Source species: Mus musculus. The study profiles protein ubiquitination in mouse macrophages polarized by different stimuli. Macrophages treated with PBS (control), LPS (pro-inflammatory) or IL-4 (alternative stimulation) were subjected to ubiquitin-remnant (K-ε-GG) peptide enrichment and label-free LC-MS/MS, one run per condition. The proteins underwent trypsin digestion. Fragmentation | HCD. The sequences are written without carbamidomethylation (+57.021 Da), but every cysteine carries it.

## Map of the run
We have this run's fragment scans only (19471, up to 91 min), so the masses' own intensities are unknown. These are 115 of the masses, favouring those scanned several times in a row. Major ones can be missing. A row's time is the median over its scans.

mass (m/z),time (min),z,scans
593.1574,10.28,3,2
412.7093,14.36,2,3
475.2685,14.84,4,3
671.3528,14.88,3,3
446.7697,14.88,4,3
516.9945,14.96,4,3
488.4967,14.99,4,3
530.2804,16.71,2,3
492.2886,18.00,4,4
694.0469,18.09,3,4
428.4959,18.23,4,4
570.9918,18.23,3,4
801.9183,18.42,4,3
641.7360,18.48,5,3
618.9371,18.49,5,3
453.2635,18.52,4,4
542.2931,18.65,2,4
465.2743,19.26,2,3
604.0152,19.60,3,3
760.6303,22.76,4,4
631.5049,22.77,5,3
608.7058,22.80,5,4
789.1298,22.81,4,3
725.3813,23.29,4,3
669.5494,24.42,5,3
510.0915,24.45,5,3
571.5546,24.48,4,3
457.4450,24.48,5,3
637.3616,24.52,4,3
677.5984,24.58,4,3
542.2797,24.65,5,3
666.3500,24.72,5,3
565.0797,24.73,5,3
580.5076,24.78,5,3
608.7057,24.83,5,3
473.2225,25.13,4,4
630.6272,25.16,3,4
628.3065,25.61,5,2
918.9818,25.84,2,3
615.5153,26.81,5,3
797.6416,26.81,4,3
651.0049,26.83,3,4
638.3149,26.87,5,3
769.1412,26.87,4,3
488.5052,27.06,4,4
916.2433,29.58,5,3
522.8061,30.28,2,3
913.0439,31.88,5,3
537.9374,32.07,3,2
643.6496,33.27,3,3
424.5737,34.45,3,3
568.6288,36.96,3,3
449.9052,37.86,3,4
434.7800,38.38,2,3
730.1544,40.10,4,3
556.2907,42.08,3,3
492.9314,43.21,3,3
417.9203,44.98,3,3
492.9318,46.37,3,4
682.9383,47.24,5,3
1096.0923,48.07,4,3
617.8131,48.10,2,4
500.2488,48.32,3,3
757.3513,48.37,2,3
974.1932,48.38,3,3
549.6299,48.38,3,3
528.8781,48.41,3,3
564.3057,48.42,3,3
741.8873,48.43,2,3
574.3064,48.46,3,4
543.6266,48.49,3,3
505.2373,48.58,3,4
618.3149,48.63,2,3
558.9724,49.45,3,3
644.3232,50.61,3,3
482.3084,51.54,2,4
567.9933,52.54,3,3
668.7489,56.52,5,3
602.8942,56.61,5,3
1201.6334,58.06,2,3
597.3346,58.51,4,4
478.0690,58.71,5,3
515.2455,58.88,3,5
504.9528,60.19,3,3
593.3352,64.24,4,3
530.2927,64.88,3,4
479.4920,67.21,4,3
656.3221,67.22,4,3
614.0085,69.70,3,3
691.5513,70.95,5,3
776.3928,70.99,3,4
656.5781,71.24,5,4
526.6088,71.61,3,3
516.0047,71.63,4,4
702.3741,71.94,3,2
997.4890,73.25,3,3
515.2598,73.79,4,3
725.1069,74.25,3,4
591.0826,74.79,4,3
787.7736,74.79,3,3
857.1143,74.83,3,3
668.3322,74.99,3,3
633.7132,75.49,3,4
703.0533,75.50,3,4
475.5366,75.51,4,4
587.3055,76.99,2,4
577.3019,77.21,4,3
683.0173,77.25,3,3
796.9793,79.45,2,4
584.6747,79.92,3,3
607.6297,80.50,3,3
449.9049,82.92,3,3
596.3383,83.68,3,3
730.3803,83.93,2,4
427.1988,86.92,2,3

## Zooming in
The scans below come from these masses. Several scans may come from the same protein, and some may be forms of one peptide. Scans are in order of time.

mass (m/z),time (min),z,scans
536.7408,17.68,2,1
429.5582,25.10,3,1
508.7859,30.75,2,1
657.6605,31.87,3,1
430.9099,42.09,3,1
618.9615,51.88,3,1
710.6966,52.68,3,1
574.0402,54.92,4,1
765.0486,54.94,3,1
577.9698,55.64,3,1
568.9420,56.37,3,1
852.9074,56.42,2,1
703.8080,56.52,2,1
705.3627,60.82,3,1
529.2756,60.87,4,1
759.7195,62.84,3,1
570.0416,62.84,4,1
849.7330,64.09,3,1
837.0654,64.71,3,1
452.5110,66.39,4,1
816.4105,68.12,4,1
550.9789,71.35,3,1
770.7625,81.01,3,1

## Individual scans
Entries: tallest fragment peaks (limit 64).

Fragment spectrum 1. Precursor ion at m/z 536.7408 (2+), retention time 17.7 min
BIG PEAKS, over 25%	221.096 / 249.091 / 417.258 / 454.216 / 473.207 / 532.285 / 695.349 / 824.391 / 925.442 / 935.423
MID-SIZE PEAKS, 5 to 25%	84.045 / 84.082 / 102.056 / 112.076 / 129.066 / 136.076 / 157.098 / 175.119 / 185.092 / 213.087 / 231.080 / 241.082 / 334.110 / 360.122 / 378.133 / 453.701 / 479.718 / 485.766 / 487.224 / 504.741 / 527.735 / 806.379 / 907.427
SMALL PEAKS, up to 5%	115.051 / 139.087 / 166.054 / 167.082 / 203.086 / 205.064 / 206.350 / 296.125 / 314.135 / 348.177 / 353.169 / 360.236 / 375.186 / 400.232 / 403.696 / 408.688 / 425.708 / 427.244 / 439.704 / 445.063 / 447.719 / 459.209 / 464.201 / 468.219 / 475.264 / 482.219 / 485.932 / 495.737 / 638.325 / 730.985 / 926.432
Best hit: M(ox)TEYDK(gg)R (99%)
From: Proto-oncogene vav (Vav1, P27870)
Labelled peaks: 84.045 -> imm E-H2O, 102.056 -> imm E, 136.076 -> imm Y, 175.119 -> y(1), 185.092 -> b(2)-CH4SO, 221.096 -> a(2), 231.080 -> b(2)-H2O, 249.091 -> b(2), 314.135 -> b(3)-CH4SO, 348.177 -> y(4)++, 360.122 -> b(3)-H2O, 378.133 -> b(3), 400.232 -> y(2)-NH3, 403.696 -> y(5)-H2O++, 417.258 -> y(2), 454.216 -> y(6)-H2O++, 504.741 -> precursor-CH4SO++, 527.735 -> precursor-H2O++, 532.285 -> y(3), 695.349 -> y(4), 806.379 -> y(5)-H2O, 824.391 -> y(5), 907.427 -> y(6)-H2O, 925.442 -> y(6)

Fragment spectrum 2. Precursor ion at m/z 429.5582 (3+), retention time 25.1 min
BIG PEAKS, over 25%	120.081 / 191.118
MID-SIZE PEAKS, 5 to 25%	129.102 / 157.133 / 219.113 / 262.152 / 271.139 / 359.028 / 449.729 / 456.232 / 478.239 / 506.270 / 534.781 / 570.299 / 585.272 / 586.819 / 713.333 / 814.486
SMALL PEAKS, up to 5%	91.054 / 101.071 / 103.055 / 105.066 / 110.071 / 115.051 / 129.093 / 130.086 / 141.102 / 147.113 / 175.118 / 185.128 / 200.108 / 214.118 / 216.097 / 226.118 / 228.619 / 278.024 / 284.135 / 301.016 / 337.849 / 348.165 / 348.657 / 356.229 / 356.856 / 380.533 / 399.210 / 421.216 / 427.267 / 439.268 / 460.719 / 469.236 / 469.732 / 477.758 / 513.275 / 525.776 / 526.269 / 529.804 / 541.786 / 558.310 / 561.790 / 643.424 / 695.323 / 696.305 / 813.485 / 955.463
Best hit: FALK(gg)QEGHSR (99%)
From: Myotubularin (Mtm1, Q9Z2C5)
Labelled peaks: 101.071 -> imm Q, 110.071 -> imm H, 120.081 -> imm F, 157.133 -> internal AL-CO, 175.118 -> y(1), 185.128 -> internal AL, 191.118 -> a(2), 200.108 -> y(3)++, 219.113 -> b(2), 228.619 -> y(4)++, 262.152 -> y(2), 284.135 -> y(5)-H2O++, 348.165 -> y(6)-H2O++, 348.657 -> y(6)-NH3++, 356.229 -> internal LK(gg), 356.856 -> y(8)+++, 380.533 -> y(9)+++, 399.210 -> y(3), 427.267 -> internal ALK(gg), 456.232 -> y(4), 469.236 -> y(7)-H2O++, 478.239 -> y(7)++, 525.776 -> y(8)-H2O++, 526.269 -> y(8)-NH3++, 534.781 -> y(8)++, 561.790 -> y(9)-NH3++, 570.299 -> y(9)++, 585.272 -> y(5), 695.323 -> y(6)-H2O, 696.305 -> y(6)-NH3, 713.333 -> y(6), 955.463 -> y(7)

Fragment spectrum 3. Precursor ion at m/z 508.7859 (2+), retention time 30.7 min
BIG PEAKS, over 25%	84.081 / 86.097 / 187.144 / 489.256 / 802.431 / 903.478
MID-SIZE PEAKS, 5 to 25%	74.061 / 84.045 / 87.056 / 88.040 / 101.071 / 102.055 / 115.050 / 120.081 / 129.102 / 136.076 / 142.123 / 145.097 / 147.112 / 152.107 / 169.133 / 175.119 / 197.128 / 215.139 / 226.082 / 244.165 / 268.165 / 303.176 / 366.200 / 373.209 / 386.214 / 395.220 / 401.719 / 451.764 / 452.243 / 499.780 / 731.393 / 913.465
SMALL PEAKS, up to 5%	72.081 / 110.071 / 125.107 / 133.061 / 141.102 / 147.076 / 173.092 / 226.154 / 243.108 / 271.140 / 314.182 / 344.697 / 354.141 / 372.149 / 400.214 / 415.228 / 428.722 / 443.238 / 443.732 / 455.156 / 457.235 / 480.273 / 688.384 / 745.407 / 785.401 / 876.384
Best hit: LTAK(gg)WQR (99%)
From: P2Y purinoceptor 6 (P2ry6, Q9ERK9)
Labelled peaks: 74.061 -> imm T, 84.045 -> imm Q-NH3, 86.097 -> imm L/I, 101.071 -> imm Q, 145.097 -> internal TA-CO, 173.092 -> internal TA, 175.119 -> y(1), 187.144 -> a(2), 197.128 -> b(2)-H2O, 215.139 -> b(2), 268.165 -> b(3)-H2O, 303.176 -> y(2), 314.182 -> internal AK(gg), 366.200 -> y(4)++, 401.719 -> y(5)++, 415.228 -> internal TAK(gg), 443.238 -> y(6)-H2O++, 443.732 -> y(6)-NH3++, 452.243 -> y(6)++, 489.256 -> y(3), 499.780 -> precursor-H2O++, 731.393 -> y(4), 785.401 -> y(5)-NH3, 802.431 -> y(5), 903.478 -> y(6)

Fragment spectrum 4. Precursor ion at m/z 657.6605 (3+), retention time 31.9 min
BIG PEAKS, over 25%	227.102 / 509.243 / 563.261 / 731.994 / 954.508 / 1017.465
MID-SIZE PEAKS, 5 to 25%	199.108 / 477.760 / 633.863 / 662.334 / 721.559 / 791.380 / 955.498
Best hit: K(gg)RPEVTEPEEVASEEK (90%)
From: Monocarboxylate transporter 4 (Slc16a3, P57787)
Labelled peaks: 199.108 -> internal PE-CO, 227.102 -> internal PE, 477.760 -> b(7)++, 509.243 -> y(9)++, 563.261 -> y(5), 662.334 -> y(6), 791.380 -> y(7), 954.508 -> b(7), 1017.465 -> y(9)

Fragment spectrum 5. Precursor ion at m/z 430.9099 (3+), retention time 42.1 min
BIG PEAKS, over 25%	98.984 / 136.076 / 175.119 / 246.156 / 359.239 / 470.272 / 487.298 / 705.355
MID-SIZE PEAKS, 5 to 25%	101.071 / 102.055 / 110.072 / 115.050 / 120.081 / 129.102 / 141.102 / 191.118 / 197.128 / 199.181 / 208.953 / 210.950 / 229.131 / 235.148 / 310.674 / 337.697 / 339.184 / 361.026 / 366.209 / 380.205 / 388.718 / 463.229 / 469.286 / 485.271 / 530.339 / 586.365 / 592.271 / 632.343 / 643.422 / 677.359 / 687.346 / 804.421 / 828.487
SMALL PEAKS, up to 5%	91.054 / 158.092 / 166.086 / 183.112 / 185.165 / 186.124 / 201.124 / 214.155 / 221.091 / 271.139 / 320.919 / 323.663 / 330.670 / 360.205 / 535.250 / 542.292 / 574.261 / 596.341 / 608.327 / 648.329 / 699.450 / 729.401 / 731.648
Best hit: YGK(gg)ELVQIAR (99%)
From: Proline-serine-threonine phosphatase-interacting protein 1 (Pstpip1, P97814)
Labelled peaks: 101.071 -> imm Q, 102.055 -> imm E, 136.076 -> imm Y, 158.092 -> y(1)-NH3, 175.119 -> y(1), 221.091 -> b(2), 229.131 -> y(2)-NH3, 246.156 -> y(2), 359.239 -> y(3), 463.229 -> b(3), 469.286 -> y(4)-H2O, 470.272 -> y(4)-NH3, 485.271 -> internal K(gg)EL, 487.298 -> y(4), 542.292 -> internal GK(gg)EL, 574.261 -> b(4)-H2O, 586.365 -> y(5), 592.271 -> b(4), 677.359 -> a(5), 687.346 -> b(5)-H2O, 699.450 -> y(6), 705.355 -> b(5), 804.421 -> b(6), 828.487 -> y(7)

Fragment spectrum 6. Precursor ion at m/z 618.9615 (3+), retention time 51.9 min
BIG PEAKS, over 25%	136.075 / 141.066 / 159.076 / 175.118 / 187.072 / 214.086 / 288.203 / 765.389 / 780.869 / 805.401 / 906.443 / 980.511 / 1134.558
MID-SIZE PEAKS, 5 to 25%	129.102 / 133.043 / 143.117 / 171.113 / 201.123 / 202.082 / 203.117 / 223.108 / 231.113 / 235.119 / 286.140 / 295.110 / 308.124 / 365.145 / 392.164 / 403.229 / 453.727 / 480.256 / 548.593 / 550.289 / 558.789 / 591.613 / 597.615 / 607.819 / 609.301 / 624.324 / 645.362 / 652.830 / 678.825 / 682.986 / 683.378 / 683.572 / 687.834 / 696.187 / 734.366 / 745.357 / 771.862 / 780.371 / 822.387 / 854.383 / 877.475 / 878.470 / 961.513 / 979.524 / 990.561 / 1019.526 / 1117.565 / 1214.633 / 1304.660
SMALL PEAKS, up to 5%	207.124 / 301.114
Best hit: GENSYGLDITCK(gg)DLR (99%)
From: Myotubularin (Mtm1, Q9Z2C5)
Labelled peaks: 133.043 -> imm C(cam), 136.075 -> imm Y, 159.076 -> a(2), 175.118 -> y(1), 187.072 -> b(2), 286.140 -> internal GLD, 288.203 -> y(2), 301.114 -> b(3), 308.124 -> internal SYG, 365.145 -> internal NSY, 403.229 -> y(3), 453.727 -> y(6)++, 624.324 -> y(9)++, 645.362 -> y(4), 652.830 -> y(10)++, 734.366 -> y(11)++, 805.401 -> y(5), 906.443 -> y(6), 1019.526 -> y(7), 1134.558 -> y(8), 1304.660 -> y(10)

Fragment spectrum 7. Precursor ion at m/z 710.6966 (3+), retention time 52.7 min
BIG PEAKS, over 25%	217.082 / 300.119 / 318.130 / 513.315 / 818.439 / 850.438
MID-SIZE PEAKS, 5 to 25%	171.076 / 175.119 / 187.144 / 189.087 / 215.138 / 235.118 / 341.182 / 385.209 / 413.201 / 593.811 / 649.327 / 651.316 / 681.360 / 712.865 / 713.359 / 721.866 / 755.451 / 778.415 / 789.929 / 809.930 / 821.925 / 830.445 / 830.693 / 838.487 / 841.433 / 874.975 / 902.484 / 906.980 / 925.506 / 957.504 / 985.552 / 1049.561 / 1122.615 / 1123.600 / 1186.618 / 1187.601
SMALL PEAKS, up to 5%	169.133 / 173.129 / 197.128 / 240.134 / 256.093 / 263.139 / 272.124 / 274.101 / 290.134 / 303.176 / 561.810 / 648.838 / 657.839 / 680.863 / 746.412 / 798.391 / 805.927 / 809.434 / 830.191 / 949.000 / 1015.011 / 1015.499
Best hit: TDTLGSIQQHFM(ox)K(gg)PLQR (99%)
From: Proto-oncogene vav (Vav1, P27870)
Labelled peaks: 175.119 -> y(1), 187.144 -> internal TL-CO, 189.087 -> a(2), 197.128 -> internal TL-H2O, 215.138 -> internal TL, 217.082 -> b(2), 290.134 -> a(3), 300.119 -> b(3)-H2O, 303.176 -> y(2), 318.130 -> b(3), 413.201 -> b(4)-H2O, 513.315 -> y(4), 561.810 -> y(8)-CH4SO++, 593.811 -> y(8)++, 649.327 -> y(9)-NH3++, 657.839 -> y(9)++, 713.359 -> y(10)-NH3++, 721.866 -> y(10)++, 746.412 -> y(11)-CH4SO++, 755.451 -> y(5), 778.415 -> y(11)++, 789.929 -> y(12)-CH4SO++, 798.391 -> b(8)-H2O, 818.439 -> y(13)-CH4SO++, 821.925 -> y(12)++, 838.487 -> y(6)-CH4SO, 841.433 -> y(13)-H2O++, 850.438 -> y(13)++, 874.975 -> y(14)-CH4SO++, 902.484 -> y(6), 906.980 -> y(14)++, 925.506 -> y(15)-CH4SO++, 949.000 -> y(15)-NH3++, 957.504 -> y(15)++, 985.552 -> y(7)-CH4SO, 1015.011 -> y(16)++, 1049.561 -> y(7), 1122.615 -> y(8)-CH4SO, 1186.618 -> y(8)

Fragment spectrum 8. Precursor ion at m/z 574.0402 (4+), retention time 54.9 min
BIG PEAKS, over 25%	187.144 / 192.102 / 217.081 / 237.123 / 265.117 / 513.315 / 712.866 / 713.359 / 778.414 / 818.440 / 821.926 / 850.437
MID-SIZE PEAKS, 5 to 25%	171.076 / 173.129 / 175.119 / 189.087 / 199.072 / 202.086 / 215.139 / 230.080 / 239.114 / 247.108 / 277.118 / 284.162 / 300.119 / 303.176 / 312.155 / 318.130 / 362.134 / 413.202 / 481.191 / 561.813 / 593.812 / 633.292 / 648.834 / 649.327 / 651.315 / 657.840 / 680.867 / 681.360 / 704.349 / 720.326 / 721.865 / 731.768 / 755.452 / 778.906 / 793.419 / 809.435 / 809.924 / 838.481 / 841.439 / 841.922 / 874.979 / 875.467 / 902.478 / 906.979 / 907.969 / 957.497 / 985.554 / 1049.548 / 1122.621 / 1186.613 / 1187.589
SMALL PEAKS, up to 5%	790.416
Relative to scan 7, this peptide measures about 163.06 Da heavier. The peaks in common include scan 7's y(8)++, y(9)++, y(10)++, y(11)++, y(12)++, y(13)++, y(14)++ and y(15)++. Moved by the same mass: that scan's b(3) to 481.191 (b(4) here).
Best hit: YTDTLGSIQQHFM(ox)K(gg)PLQR (99%)
From: Proto-oncogene vav (Vav1, P27870)
Labelled peaks: 175.119 -> y(1), 187.144 -> internal TL-CO, 189.087 -> internal TD-CO, 199.072 -> internal TD-H2O, 215.139 -> internal TL, 217.081 -> internal TD, 237.123 -> a(2), 247.108 -> b(2)-H2O, 265.117 -> b(2), 300.119 -> internal TDT-H2O, 303.176 -> y(2), 318.130 -> internal TDT, 362.134 -> b(3)-H2O, 481.191 -> b(4), 513.315 -> y(4), 561.813 -> y(8)-CH4SO++, 593.812 -> y(8)++, 633.292 -> b(6)-H2O, 649.327 -> y(9)-NH3++, 657.840 -> y(9)++, 713.359 -> y(10)-NH3++, 720.326 -> b(7)-H2O, 721.865 -> y(10)++, 755.452 -> y(5), 778.414 -> y(11)++, 818.440 -> y(13)-CH4SO++, 821.926 -> y(12)++, 841.439 -> y(13)-H2O++, 841.922 -> y(13)-NH3++, 850.437 -> y(13)++, 874.979 -> y(14)-CH4SO++, 902.478 -> y(6), 906.979 -> y(14)++, 957.497 -> y(15)++, 985.554 -> y(7)-CH4SO, 1049.548 -> y(7), 1122.621 -> y(8)-CH4SO, 1186.613 -> y(8)

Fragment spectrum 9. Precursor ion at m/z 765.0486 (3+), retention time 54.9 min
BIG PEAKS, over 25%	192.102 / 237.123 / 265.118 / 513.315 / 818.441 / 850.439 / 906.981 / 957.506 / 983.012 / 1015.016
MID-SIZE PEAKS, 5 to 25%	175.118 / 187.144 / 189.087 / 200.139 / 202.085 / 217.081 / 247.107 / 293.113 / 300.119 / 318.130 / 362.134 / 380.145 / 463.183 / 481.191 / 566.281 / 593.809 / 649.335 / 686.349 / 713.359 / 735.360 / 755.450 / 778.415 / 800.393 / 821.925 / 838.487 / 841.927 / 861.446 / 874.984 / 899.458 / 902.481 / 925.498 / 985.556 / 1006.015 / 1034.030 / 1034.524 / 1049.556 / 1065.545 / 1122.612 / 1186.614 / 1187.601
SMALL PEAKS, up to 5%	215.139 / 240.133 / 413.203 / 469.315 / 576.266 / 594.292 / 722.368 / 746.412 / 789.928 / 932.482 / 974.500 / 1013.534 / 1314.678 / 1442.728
The same neutral mass as scan 8, in a different charge state and at about the same time. Recurring here: that scan's y(7), y(8), y(8)++, y(11)++, y(12)++, y(13)++, y(14)++ and y(15)++.
Best hit: YTDTLGSIQQHFM(ox)K(gg)PLQR (99%)
From: Proto-oncogene vav (Vav1, P27870)
Labelled peaks: 175.118 -> y(1), 187.144 -> internal TL-CO, 189.087 -> internal TD-CO, 215.139 -> internal TL, 217.081 -> internal TD, 237.123 -> a(2), 247.107 -> b(2)-H2O, 265.118 -> b(2), 300.119 -> internal TDT-H2O, 318.130 -> internal TDT, 362.134 -> b(3)-H2O, 380.145 -> b(3), 463.183 -> b(4)-H2O, 481.191 -> b(4), 513.315 -> y(4), 576.266 -> b(5)-H2O, 593.809 -> y(8)++, 713.359 -> y(10)-NH3++, 746.412 -> y(11)-CH4SO++, 755.450 -> y(5), 778.415 -> y(11)++, 789.928 -> y(12)-CH4SO++, 818.441 -> y(13)-CH4SO++, 821.925 -> y(12)++, 838.487 -> y(6)-CH4SO, 841.927 -> y(13)-NH3++, 850.439 -> y(13)++, 874.984 -> y(14)-CH4SO++, 902.481 -> y(6), 906.981 -> y(14)++, 925.498 -> y(15)-CH4SO++, 957.506 -> y(15)++, 983.012 -> y(16)-CH4SO++, 985.556 -> y(7)-CH4SO, 1006.015 -> y(16)-H2O++, 1015.016 -> y(16)++, 1049.556 -> y(7), 1065.545 -> y(17)++, 1122.612 -> y(8)-CH4SO, 1186.614 -> y(8), 1314.678 -> y(9), 1442.728 -> y(10)

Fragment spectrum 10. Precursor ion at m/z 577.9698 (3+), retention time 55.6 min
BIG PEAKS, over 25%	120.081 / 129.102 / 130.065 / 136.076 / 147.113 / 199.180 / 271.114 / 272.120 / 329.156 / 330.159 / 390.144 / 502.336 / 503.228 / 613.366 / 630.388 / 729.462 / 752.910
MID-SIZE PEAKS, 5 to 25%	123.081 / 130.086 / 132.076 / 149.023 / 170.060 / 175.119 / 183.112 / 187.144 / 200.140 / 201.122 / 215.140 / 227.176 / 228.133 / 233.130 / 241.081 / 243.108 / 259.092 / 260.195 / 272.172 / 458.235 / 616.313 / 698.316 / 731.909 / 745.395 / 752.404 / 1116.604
Best hit: NQM(ox)LIEEEVQK(gg)LK (99%)
From: Ubiquitin carboxyl-terminal hydrolase isozyme L5 (Uchl5, Q9WUP7)
Labelled peaks: 129.102 -> y(1)-H2O, 130.086 -> y(1)-NH3, 147.113 -> y(1), 243.108 -> b(2), 260.195 -> y(2), 390.144 -> b(3), 502.336 -> y(3), 503.228 -> b(4), 613.366 -> y(4)-NH3, 616.313 -> b(5), 630.388 -> y(4), 729.462 -> y(5), 745.395 -> y(11)++, 1116.604 -> y(8)

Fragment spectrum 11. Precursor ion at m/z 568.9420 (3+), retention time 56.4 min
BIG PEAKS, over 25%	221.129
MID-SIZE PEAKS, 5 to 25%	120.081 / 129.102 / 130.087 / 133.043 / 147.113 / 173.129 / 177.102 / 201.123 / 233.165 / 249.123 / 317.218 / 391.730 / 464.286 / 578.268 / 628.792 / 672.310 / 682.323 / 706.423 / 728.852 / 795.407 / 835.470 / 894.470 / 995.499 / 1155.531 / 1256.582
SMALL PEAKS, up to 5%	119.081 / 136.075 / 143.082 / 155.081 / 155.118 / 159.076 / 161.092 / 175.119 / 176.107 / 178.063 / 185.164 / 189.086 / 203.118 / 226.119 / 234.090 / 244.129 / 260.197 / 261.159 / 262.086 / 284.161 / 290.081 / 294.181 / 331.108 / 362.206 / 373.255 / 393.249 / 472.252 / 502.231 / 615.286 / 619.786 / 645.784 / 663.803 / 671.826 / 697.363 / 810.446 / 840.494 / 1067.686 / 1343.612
Best hit: TFLSTCCEK(gg)FGLK (99%)
From: Proto-oncogene vav (Vav1, P27870)
Labelled peaks: 120.081 -> imm F, 129.102 -> y(1)-H2O, 130.087 -> y(1)-NH3, 133.043 -> imm C(cam), 147.113 -> y(1), 161.092 -> internal ST-CO, 173.129 -> internal LS-CO, 189.086 -> internal ST, 201.123 -> internal LS, 221.129 -> a(2), 233.165 -> internal FL-CO, 234.090 -> internal TC-CO, 249.123 -> b(2), 260.197 -> y(2), 261.159 -> internal FL, 262.086 -> internal TC, 290.081 -> internal CE, 317.218 -> y(3), 362.206 -> b(3), 464.286 -> y(4), 578.268 -> y(8)++, 619.786 -> y(9)-H2O++, 628.792 -> y(9)++, 663.803 -> y(10)-NH3++, 672.310 -> y(10)++, 706.423 -> y(5), 728.852 -> y(11)++, 835.470 -> y(6), 995.499 -> y(7), 1155.531 -> y(8), 1256.582 -> y(9), 1343.612 -> y(10)

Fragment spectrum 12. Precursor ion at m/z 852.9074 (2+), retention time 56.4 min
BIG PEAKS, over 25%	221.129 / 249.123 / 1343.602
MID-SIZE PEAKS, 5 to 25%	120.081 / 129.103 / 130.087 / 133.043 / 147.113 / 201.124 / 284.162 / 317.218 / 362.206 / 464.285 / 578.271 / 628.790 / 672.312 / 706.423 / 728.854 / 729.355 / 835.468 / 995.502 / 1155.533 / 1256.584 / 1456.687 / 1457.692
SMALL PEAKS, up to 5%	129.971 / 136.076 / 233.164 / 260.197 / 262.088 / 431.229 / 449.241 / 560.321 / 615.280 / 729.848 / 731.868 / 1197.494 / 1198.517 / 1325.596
Same neutral mass as scan 11, in a different charge state and at about the same time. The peaks in common include scan 11's y(7), y(8), y(8)++, y(9), y(9)++, y(10), y(10)++ and y(11)++.
Best hit: TFLSTCCEK(gg)FGLK (99%)
From: Proto-oncogene vav (Vav1, P27870)
Labelled peaks: 120.081 -> imm F, 129.103 -> y(1)-H2O, 130.087 -> y(1)-NH3, 133.043 -> imm C(cam), 147.113 -> y(1), 201.124 -> internal LS, 221.129 -> a(2), 249.123 -> b(2), 260.197 -> y(2), 262.088 -> internal TC, 317.218 -> y(3), 362.206 -> b(3), 431.229 -> b(4)-H2O, 449.241 -> b(4), 464.285 -> y(4), 560.321 -> internal K(gg)FGL, 578.271 -> y(8)++, 628.790 -> y(9)++, 672.312 -> y(10)++, 706.423 -> y(5), 728.854 -> y(11)++, 729.355 -> y(11)++ M+1, 835.468 -> y(6), 995.502 -> y(7), 1155.533 -> y(8), 1256.584 -> y(9), 1325.596 -> y(10)-H2O, 1343.602 -> y(10), 1456.687 -> y(11), 1457.692 -> y(11) M+1

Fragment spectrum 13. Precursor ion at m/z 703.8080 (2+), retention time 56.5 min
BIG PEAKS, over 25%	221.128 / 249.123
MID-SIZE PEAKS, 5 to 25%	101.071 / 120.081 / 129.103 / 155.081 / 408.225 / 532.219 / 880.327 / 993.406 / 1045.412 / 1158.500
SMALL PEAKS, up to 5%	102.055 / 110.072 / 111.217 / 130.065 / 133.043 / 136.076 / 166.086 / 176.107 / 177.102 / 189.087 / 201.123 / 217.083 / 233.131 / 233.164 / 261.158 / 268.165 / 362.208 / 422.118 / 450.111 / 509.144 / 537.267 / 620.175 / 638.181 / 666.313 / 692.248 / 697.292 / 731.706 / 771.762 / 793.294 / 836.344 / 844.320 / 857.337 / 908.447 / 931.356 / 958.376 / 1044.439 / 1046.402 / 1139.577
Relative to scan 12, the neutral mass is about 298.20 Da lighter. Shared peaks include scan 12's b(2) and b(3). Shifted by that mass: scan 12's y(4) to 166.086 (y(1) here), y(5) to 408.225 (y(2) here), y(6) to 537.267 (y(3) here), y(7) to 697.292 (y(4) here), y(8) to 857.337 (y(5) here).
Best hit: TFLSTCCEK(gg)F (99%)
From: Proto-oncogene vav (Vav1, P27870)
Labelled peaks: 102.055 -> imm E, 120.081 -> imm F, 133.043 -> imm C(cam), 166.086 -> y(1), 189.087 -> internal ST, 201.123 -> internal LS, 221.128 -> a(2), 233.164 -> internal FL-CO, 249.123 -> b(2), 261.158 -> internal FL, 362.208 -> b(3), 408.225 -> y(2), 422.118 -> internal TCC, 450.111 -> internal CCE, 532.219 -> internal CEK(gg), 537.267 -> y(3), 692.248 -> internal CCEK(gg), 697.292 -> y(4), 857.337 -> y(5), 958.376 -> y(6), 1045.412 -> y(7), 1158.500 -> y(8)

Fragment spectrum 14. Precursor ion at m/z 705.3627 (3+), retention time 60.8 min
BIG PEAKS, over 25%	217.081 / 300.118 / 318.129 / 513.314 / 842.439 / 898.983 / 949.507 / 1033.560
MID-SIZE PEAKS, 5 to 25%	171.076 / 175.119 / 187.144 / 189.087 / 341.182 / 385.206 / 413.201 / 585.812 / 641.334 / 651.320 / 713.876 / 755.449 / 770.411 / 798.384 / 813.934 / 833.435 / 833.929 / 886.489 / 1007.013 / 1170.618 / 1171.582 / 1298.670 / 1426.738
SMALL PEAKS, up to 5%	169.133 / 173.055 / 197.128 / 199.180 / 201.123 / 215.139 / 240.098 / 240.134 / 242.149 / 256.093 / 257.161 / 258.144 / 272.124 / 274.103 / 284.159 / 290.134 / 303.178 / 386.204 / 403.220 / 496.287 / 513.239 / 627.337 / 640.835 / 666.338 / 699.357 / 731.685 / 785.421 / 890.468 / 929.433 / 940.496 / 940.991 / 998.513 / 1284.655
Relative to scan 7, the neutral mass is about 16.00 Da lighter. The peaks in common include that scan's b(2), b(3), y(1), y(2), y(4) and y(5). Shifted by that mass, divided by the ion's charge: that scan's y(6) to 886.489, y(7) to 1033.560, y(8) to 1170.618, y(8)++ to 585.812, y(10)++ to 713.876.
Best hit: TDTLGSIQQHFMK(gg)PLQR (99%)
From: Proto-oncogene vav (Vav1, P27870)
Labelled peaks: 175.119 -> y(1), 187.144 -> internal TL-CO, 189.087 -> a(2), 197.128 -> internal TL-H2O, 201.123 -> internal SI, 215.139 -> internal TL, 217.081 -> b(2), 240.134 -> internal LGS-H2O, 242.149 -> internal IQ, 257.161 -> y(4)++, 258.144 -> internal LGS, 290.134 -> a(3), 300.118 -> b(3)-H2O, 303.178 -> y(2), 318.129 -> b(3), 386.204 -> internal GSIQ, 413.201 -> b(4)-H2O, 496.287 -> y(4)-NH3, 513.314 -> y(4), 585.812 -> y(8)++, 641.334 -> y(9)-NH3++, 699.357 -> precursor-H2O+++, 713.876 -> y(10)++, 755.449 -> y(5), 770.411 -> y(11)++, 813.934 -> y(12)++, 833.435 -> y(13)-H2O++, 833.929 -> y(13)-NH3++, 842.439 -> y(13)++, 886.489 -> y(6), 890.468 -> y(14)-NH3++, 898.983 -> y(14)++, 940.496 -> y(15)-H2O++, 940.991 -> y(15)-NH3++, 949.507 -> y(15)++, 998.513 -> y(16)-NH3++, 1007.013 -> y(16)++, 1033.560 -> y(7), 1170.618 -> y(8), 1298.670 -> y(9), 1426.738 -> y(10)

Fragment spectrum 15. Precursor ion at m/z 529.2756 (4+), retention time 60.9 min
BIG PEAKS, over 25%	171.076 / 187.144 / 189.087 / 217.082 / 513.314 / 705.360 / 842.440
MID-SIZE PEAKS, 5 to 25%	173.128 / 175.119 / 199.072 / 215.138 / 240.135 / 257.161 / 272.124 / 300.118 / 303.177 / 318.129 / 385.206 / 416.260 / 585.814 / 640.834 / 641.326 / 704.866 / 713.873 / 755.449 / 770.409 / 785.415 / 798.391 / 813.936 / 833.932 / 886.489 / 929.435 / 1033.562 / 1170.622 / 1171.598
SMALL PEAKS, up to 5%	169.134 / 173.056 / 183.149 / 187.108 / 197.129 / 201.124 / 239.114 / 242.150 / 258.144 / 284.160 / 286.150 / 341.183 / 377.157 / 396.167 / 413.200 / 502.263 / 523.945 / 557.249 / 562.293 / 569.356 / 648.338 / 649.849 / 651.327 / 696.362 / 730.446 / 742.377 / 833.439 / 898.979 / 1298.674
The same neutral mass as scan 14, in a different charge state and at about the same time. Shared peaks include scan 14's y(8), y(8)++, y(9), y(10)++, y(11)++, y(12)++, y(13)++ and y(14)++.
Best hit: TDTLGSIQQHFMK(gg)PLQR (99%)
From: Proto-oncogene vav (Vav1, P27870)
Labelled peaks: 173.128 -> internal SI-CO, 175.119 -> y(1), 187.144 -> internal TL-CO, 189.087 -> a(2), 197.129 -> internal TL-H2O, 199.072 -> b(2)-H2O, 201.124 -> internal SI, 215.138 -> internal TL, 217.082 -> b(2), 240.135 -> internal LGS-H2O, 242.150 -> internal IQ, 257.161 -> y(4)++, 258.144 -> internal LGS, 286.150 -> y(2)-NH3, 300.118 -> b(3)-H2O, 303.177 -> y(2), 318.129 -> b(3), 413.200 -> b(4)-H2O, 416.260 -> y(3), 513.314 -> y(4), 557.249 -> b(6)-H2O, 585.814 -> y(8)++, 641.326 -> y(9)-NH3++, 649.849 -> y(9)++, 705.360 -> y(10)-NH3++, 713.873 -> y(10)++, 755.449 -> y(5), 770.409 -> y(11)++, 798.391 -> b(8)-H2O, 813.936 -> y(12)++, 833.439 -> y(13)-H2O++, 833.932 -> y(13)-NH3++, 842.440 -> y(13)++, 886.489 -> y(6), 898.979 -> y(14)++, 1033.562 -> y(7), 1170.622 -> y(8), 1298.674 -> y(9)

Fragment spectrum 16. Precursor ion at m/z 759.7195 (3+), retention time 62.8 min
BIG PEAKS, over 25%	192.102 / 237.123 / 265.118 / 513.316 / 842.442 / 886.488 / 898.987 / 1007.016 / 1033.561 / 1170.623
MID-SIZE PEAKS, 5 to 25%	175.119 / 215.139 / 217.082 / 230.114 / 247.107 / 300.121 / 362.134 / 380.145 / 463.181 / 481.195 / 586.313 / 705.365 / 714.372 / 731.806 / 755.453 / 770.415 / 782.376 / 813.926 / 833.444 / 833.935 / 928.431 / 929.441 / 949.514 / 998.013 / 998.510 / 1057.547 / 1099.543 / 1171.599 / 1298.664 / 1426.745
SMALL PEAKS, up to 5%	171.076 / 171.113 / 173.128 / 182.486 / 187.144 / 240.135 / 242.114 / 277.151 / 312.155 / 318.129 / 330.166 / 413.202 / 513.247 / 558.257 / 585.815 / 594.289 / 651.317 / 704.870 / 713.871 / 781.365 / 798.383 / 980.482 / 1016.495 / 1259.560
Compared with scan 9, this peptide measures about 15.99 Da lighter. Shared peaks include scan 9's b(2), b(3), b(4), y(1), y(4) and y(5). Shifted by that mass, divided by the ion's charge: that scan's y(6) to 886.488, y(7) to 1033.561, y(8) to 1170.623, y(8)++ to 585.815, y(9) to 1298.664.
Best hit: YTDTLGSIQQHFMK(gg)PLQR (99%)
From: Proto-oncogene vav (Vav1, P27870)
Labelled peaks: 171.113 -> internal LG, 175.119 -> y(1), 187.144 -> internal TL-CO, 215.139 -> internal TL, 217.082 -> internal TD, 237.123 -> a(2), 247.107 -> b(2)-H2O, 265.118 -> b(2), 300.121 -> internal TDT-H2O, 312.155 -> internal DTL-H2O, 318.129 -> internal TDT, 330.166 -> internal DTL, 362.134 -> b(3)-H2O, 380.145 -> b(3), 463.181 -> b(4)-H2O, 481.195 -> b(4), 513.316 -> y(4), 585.815 -> y(8)++, 586.313 -> y(8)++ M+1, 705.365 -> y(10)-NH3++, 713.871 -> y(10)++, 714.372 -> y(10)++ M+1, 755.453 -> y(5), 770.415 -> y(11)++, 813.926 -> y(12)++, 833.444 -> y(13)-H2O++, 833.935 -> y(13)-NH3++, 842.442 -> y(13)++, 886.488 -> y(6), 898.987 -> y(14)++, 949.514 -> y(15)++, 998.013 -> y(16)-H2O++, 998.510 -> y(16)-NH3++, 1007.016 -> y(16)++, 1033.561 -> y(7), 1057.547 -> y(17)++, 1170.623 -> y(8), 1298.664 -> y(9), 1426.745 -> y(10)

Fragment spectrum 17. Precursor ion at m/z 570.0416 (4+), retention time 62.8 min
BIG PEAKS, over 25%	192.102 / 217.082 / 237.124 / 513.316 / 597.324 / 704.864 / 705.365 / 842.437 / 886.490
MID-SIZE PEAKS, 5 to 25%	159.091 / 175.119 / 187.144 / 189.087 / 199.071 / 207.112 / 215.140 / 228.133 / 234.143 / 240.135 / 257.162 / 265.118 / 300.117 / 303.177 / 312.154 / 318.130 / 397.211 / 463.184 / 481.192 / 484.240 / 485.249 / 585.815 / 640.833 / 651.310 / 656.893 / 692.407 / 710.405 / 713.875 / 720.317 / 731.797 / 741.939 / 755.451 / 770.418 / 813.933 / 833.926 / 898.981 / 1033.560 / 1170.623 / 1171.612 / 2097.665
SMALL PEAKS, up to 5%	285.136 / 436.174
Same neutral mass as scan 16, in a different charge state and at about the same time. Recurring here: that scan's y(7), y(8), y(8)++, y(10)++, y(11)++, y(12)++, y(13)++ and y(14)++.
Best hit: YTDTLGSIQQHFMK(gg)PLQR (99%)
From: Proto-oncogene vav (Vav1, P27870)
Labelled peaks: 175.119 -> y(1), 187.144 -> internal TL-CO, 189.087 -> internal TD-CO, 199.071 -> internal TD-H2O, 215.140 -> internal TL, 217.082 -> internal TD, 237.124 -> a(2), 257.162 -> y(4)++, 265.118 -> b(2), 285.136 -> internal HF, 300.117 -> internal TDT-H2O, 303.177 -> y(2), 318.130 -> internal TDT, 463.184 -> b(4)-H2O, 481.192 -> b(4), 513.316 -> y(4), 585.815 -> y(8)++, 651.310 -> b(6), 705.365 -> y(17)+++, 713.875 -> y(10)++, 720.317 -> b(7)-H2O, 755.451 -> y(5), 770.418 -> y(11)++, 813.933 -> y(12)++, 833.926 -> y(13)-NH3++, 842.437 -> y(13)++, 886.490 -> y(6), 898.981 -> y(14)++, 1033.560 -> y(7), 1170.623 -> y(8)

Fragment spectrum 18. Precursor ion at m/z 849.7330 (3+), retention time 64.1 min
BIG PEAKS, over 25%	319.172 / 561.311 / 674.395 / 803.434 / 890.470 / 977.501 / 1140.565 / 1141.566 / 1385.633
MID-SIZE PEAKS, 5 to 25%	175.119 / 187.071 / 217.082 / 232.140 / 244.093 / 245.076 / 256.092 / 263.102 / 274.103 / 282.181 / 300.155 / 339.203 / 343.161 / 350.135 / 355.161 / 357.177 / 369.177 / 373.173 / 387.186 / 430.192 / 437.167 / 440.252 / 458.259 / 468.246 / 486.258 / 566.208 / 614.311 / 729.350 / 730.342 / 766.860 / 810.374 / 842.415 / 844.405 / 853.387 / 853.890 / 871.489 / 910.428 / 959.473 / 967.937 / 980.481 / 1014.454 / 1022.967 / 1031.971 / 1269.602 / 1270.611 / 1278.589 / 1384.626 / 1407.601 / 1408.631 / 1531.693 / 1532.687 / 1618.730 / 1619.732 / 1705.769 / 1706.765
Best hit: LGESVQDLSSFDEYSSELK(gg)SGR (99%)
From: V-type proton ATPase subunit H (Atp6v1h, Q8BVE3)
Labelled peaks: 175.119 -> y(1), 187.071 -> internal GE, 217.082 -> internal ES, 232.140 -> y(2), 244.093 -> internal QD, 245.076 -> internal DE, 256.092 -> internal GES-H2O, 263.102 -> internal FD, 274.103 -> internal GES, 300.155 -> b(3), 319.172 -> y(3), 343.161 -> internal VQD, 350.135 -> internal SFD, 357.177 -> internal QDL, 369.177 -> b(4)-H2O, 373.173 -> internal GESV, 387.186 -> b(4), 430.192 -> internal SVQD, 437.167 -> internal SSFD, 458.259 -> a(5), 468.246 -> b(5)-H2O, 486.258 -> b(5), 561.311 -> y(4), 614.311 -> b(6), 674.395 -> y(5), 729.350 -> b(7), 803.434 -> y(6), 842.415 -> b(8), 853.387 -> y(14)++, 890.470 -> y(7), 977.501 -> y(8), 1022.967 -> y(17)-NH3++, 1140.565 -> y(9), 1141.566 -> y(9) M+1, 1269.602 -> y(10), 1270.611 -> y(10) M+1, 1278.589 -> b(12), 1384.626 -> y(11), 1385.633 -> y(11) M+1, 1531.693 -> y(12), 1532.687 -> y(12) M+1, 1618.730 -> y(13), 1705.769 -> y(14)

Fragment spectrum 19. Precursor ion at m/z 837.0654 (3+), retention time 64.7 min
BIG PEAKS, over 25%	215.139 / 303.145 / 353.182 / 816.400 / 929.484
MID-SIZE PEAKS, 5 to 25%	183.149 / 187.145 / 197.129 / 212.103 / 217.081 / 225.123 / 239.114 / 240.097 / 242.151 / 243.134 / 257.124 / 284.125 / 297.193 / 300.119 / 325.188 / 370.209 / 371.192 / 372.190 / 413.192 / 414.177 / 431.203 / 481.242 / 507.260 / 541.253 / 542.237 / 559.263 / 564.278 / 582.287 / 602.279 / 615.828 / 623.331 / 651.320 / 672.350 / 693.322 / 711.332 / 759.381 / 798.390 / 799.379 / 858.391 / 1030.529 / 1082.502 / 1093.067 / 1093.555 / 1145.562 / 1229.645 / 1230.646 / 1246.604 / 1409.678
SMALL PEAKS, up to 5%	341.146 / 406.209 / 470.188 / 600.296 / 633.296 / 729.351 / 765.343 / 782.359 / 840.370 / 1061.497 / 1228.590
Best hit: EIQQTEEK(gg)YTDTLGSIQQHF (99%)
From: Proto-oncogene vav (Vav1, P27870)
Labelled peaks: 215.139 -> a(2), 217.081 -> internal TD, 225.123 -> b(2)-H2O, 242.151 -> internal IQ, 243.134 -> b(2), 257.124 -> internal QQ, 303.145 -> y(2), 353.182 -> b(3)-H2O, 370.209 -> internal IQQ, 371.192 -> b(3), 372.190 -> internal EK(gg), 406.209 -> internal K(gg)Y, 413.192 -> y(3)-H2O, 414.177 -> y(3)-NH3, 431.203 -> y(3), 481.242 -> b(4)-H2O, 507.260 -> y(9)-NH3++, 541.253 -> y(4)-H2O, 542.237 -> y(4)-NH3, 559.263 -> y(4), 564.278 -> y(10)-H2O++, 582.287 -> b(5)-H2O, 600.296 -> b(5), 602.279 -> internal TEEK(gg), 672.350 -> y(5), 711.332 -> b(6)-H2O, 729.351 -> b(6), 759.381 -> y(6), 798.390 -> y(7)-H2O, 799.379 -> y(7)-NH3, 816.400 -> y(7), 840.370 -> b(7)-H2O, 858.391 -> b(7), 929.484 -> y(8), 1030.529 -> y(9), 1061.497 -> y(17)-NH3++, 1082.502 -> b(8)-H2O, 1145.562 -> y(10), 1228.590 -> y(11)-H2O, 1246.604 -> y(11), 1409.678 -> y(12)

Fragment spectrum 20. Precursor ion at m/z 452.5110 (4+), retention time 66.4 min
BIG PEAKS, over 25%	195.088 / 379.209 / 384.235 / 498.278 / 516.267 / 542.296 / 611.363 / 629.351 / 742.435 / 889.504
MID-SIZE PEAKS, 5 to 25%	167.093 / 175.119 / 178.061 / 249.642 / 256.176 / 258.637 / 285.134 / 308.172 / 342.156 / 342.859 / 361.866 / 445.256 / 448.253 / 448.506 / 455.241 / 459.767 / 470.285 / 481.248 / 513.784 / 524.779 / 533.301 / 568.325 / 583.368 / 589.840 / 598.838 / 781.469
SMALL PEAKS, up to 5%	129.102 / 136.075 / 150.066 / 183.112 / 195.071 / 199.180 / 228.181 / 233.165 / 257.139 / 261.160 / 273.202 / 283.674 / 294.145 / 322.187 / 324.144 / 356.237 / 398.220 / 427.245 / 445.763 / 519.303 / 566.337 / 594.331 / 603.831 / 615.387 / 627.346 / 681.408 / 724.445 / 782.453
Best hit: RVQNLLGHFLIHGFR (99%)
From: tRNA (34-2'-O)-methyltransferase regulator WDR6 (Wdr6, Q99ME2)
Labelled peaks: 167.093 -> internal GH-CO, 175.119 -> y(1), 195.088 -> internal GH, 228.181 -> a(2), 233.165 -> internal FL-CO, 249.642 -> b(4)++, 256.176 -> b(2), 257.139 -> internal HF-CO, 258.637 -> y(4)++, 261.160 -> internal FL, 285.134 -> internal HF, 308.172 -> internal LGH, 322.187 -> y(2), 342.156 -> internal GHF, 342.859 -> y(8)+++, 356.237 -> a(3), 361.866 -> y(9)+++, 379.209 -> y(3), 384.235 -> b(3), 398.220 -> internal HFL, 445.256 -> y(7)++, 448.253 -> precursor-NH3++++, 448.506 -> precursor-NH3++++ M+1, 455.241 -> internal LGHF, 459.767 -> b(8)++, 470.285 -> a(4), 481.248 -> b(4)-NH3, 498.278 -> b(4), 513.784 -> y(8)++, 516.267 -> y(4), 533.301 -> b(9)++, 542.296 -> y(9)++, 583.368 -> a(5), 589.840 -> b(10)++, 594.331 -> b(5)-NH3, 598.838 -> y(10)++, 611.363 -> b(5), 629.351 -> y(5), 724.445 -> b(6), 742.435 -> y(6), 781.469 -> b(7), 889.504 -> y(7)

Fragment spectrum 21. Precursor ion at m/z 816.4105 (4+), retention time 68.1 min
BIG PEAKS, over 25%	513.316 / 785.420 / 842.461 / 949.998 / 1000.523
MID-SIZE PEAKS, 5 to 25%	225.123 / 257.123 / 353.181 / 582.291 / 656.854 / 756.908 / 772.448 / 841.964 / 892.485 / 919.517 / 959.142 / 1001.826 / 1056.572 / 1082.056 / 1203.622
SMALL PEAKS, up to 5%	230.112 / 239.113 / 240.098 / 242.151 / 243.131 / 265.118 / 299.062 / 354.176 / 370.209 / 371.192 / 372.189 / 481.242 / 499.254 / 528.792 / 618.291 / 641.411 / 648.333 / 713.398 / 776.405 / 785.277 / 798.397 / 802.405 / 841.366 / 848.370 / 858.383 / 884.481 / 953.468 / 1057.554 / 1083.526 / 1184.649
Against scan 19, the neutral mass is about 753.44 Da heavier. Shared peaks include scan 19's b(2), b(3) and b(7). Shifted by that mass: scan 19's y(2) to 1056.572 (y(8) here).
Best hit: EIQQTEEK(gg)YTDTLGSIQQHFMKPLQR (99%)
From: Proto-oncogene vav (Vav1, P27870)
Labelled peaks: 225.123 -> b(2)-H2O, 230.112 -> internal QT, 242.151 -> internal IQ, 243.131 -> b(2), 257.123 -> internal QQ, 265.118 -> internal YT, 353.181 -> b(3)-H2O, 354.176 -> internal EK(gg)-H2O, 370.209 -> internal IQQ, 371.192 -> b(3), 372.189 -> internal EK(gg), 481.242 -> b(4)-H2O, 499.254 -> b(4), 513.316 -> y(4), 528.792 -> y(8)++, 582.291 -> b(5)-H2O, 641.411 -> y(5), 648.333 -> y(10)-NH3++, 656.854 -> y(10)++, 713.398 -> y(11)++, 756.908 -> y(12)++, 772.448 -> y(6), 785.420 -> y(13)++, 841.366 -> b(7)-NH3, 841.964 -> y(14)++, 842.461 -> y(14)++ M+1, 858.383 -> b(7), 892.485 -> y(15)++, 919.517 -> y(7), 949.998 -> y(16)++, 1000.523 -> y(17)++, 1056.572 -> y(8), 1082.056 -> y(18)++

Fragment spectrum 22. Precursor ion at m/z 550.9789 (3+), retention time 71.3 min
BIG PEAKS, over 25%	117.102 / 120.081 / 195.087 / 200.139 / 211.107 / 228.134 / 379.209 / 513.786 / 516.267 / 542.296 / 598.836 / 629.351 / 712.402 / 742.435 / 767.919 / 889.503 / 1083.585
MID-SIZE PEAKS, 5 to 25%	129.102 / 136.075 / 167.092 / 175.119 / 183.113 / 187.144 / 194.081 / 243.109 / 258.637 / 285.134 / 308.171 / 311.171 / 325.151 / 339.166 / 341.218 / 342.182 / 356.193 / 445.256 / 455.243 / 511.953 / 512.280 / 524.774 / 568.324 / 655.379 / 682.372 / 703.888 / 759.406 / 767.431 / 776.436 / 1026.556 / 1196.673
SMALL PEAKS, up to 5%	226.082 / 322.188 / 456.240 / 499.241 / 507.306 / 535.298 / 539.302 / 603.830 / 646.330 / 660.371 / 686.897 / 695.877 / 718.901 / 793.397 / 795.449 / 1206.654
Against scan 20, the neutral mass is about 156.10 Da lighter. Shared peaks include that scan's y(4)++, y(5), y(6), y(7), y(7)++, y(8)++, y(9)++ and y(10)++. Shifted by that mass: that scan's b(3) to 228.134 (b(2) here).
Best hit: VQNLLGHFLIHGFR (99%)
From: tRNA (34-2'-O)-methyltransferase regulator WDR6 (Wdr6, Q99ME2)
Labelled peaks: 120.081 -> imm F, 167.092 -> internal GH-CO, 175.119 -> y(1), 195.087 -> internal GH, 200.139 -> a(2), 211.107 -> b(2)-NH3, 228.134 -> b(2), 243.109 -> internal QN, 258.637 -> y(4)++, 285.134 -> internal HF, 308.171 -> internal LGH, 322.188 -> y(2), 325.151 -> b(3)-NH3, 341.218 -> internal NLL, 356.193 -> internal QNL, 379.209 -> y(3), 445.256 -> y(7)++, 455.243 -> internal LGHF, 499.241 -> y(4)-NH3, 513.786 -> y(8)++, 516.267 -> y(4), 542.296 -> y(9)++, 598.836 -> y(10)++, 629.351 -> y(5), 655.379 -> y(11)++, 703.888 -> y(12)-NH3++, 712.402 -> y(12)++, 742.435 -> y(6), 767.919 -> y(13)-NH3++, 776.436 -> y(13)++, 889.503 -> y(7), 1026.556 -> y(8), 1083.585 -> y(9), 1196.673 -> y(10)

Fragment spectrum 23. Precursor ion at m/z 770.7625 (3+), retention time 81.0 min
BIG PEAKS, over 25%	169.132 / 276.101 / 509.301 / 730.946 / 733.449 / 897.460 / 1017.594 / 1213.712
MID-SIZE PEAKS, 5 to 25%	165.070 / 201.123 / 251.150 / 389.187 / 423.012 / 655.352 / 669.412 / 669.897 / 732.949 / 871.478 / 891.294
Best hit: IHGFTVNQVTPVPELFLTAVK (90%)
From: Presequence protease, mitochondrial (Pitrm1, Q8K411)
Labelled peaks: 201.123 -> y(4)-NH3++, 251.150 -> b(2), 509.301 -> y(9)++, 655.352 -> b(6), 897.460 -> b(8), 1017.594 -> y(9), 1213.712 -> y(11)

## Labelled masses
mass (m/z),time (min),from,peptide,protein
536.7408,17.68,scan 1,M(ox)TEYDK(gg)R,Vav1
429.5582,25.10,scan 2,FALK(gg)QEGHSR,Mtm1
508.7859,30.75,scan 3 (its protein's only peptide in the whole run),LTAK(gg)WQR,P2ry6 (rests on one peptide)
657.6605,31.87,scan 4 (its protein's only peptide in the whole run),K(gg)RPEVTEPEEVASEEK,Slc16a3 (rests on one peptide)
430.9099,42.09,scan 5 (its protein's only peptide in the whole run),YGK(gg)ELVQIAR,Pstpip1 (rests on one peptide)
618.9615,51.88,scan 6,GENSYGLDITCK(gg)DLR,Mtm1
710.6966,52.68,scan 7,TDTLGSIQQHFM(ox)K(gg)PLQR,Vav1
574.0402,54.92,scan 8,YTDTLGSIQQHFM(ox)K(gg)PLQR,Vav1
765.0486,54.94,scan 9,YTDTLGSIQQHFM(ox)K(gg)PLQR,Vav1
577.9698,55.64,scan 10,NQM(ox)LIEEEVQK(gg)LK,Uchl5
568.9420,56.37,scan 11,TFLSTCCEK(gg)FGLK,Vav1
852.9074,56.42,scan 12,TFLSTCCEK(gg)FGLK,Vav1
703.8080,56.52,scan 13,TFLSTCCEK(gg)F,Vav1
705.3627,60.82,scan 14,TDTLGSIQQHFMK(gg)PLQR,Vav1
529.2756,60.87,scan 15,TDTLGSIQQHFMK(gg)PLQR,Vav1
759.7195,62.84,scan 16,YTDTLGSIQQHFMK(gg)PLQR,Vav1
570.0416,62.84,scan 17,YTDTLGSIQQHFMK(gg)PLQR,Vav1
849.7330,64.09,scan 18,LGESVQDLSSFDEYSSELK(gg)SGR,Atp6v1h
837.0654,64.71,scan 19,EIQQTEEK(gg)YTDTLGSIQQHF,Vav1
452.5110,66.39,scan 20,RVQNLLGHFLIHGFR,Wdr6
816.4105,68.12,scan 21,EIQQTEEK(gg)YTDTLGSIQQHFMKPLQR,Vav1
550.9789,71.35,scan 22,VQNLLGHFLIHGFR,Wdr6
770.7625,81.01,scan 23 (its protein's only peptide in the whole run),IHGFTVNQVTPVPELFLTAVK,Pitrm1 (rests on one peptide)

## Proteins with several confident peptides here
- Scans 1, 7, 8, 9, 11, 12, 13, 14, 15, 16, 17, 19 and 21: 7 peptides of Proto-oncogene vav (Vav1, P27870). These scans cover residues 77-89, 189-195 and 201-226 of its 845 residues.
- Scans 2 and 6: 2 peptides of Myotubularin (Mtm1, Q9Z2C5). These scans cover residues 103-117 and 121-130 of its 603 residues.
- Scans 20 and 22: 2 peptides of tRNA (34-2'-O)-methyltransferase regulator WDR6 (Wdr6, Q99ME2). These scans cover residues 55-69 of its 1125 residues.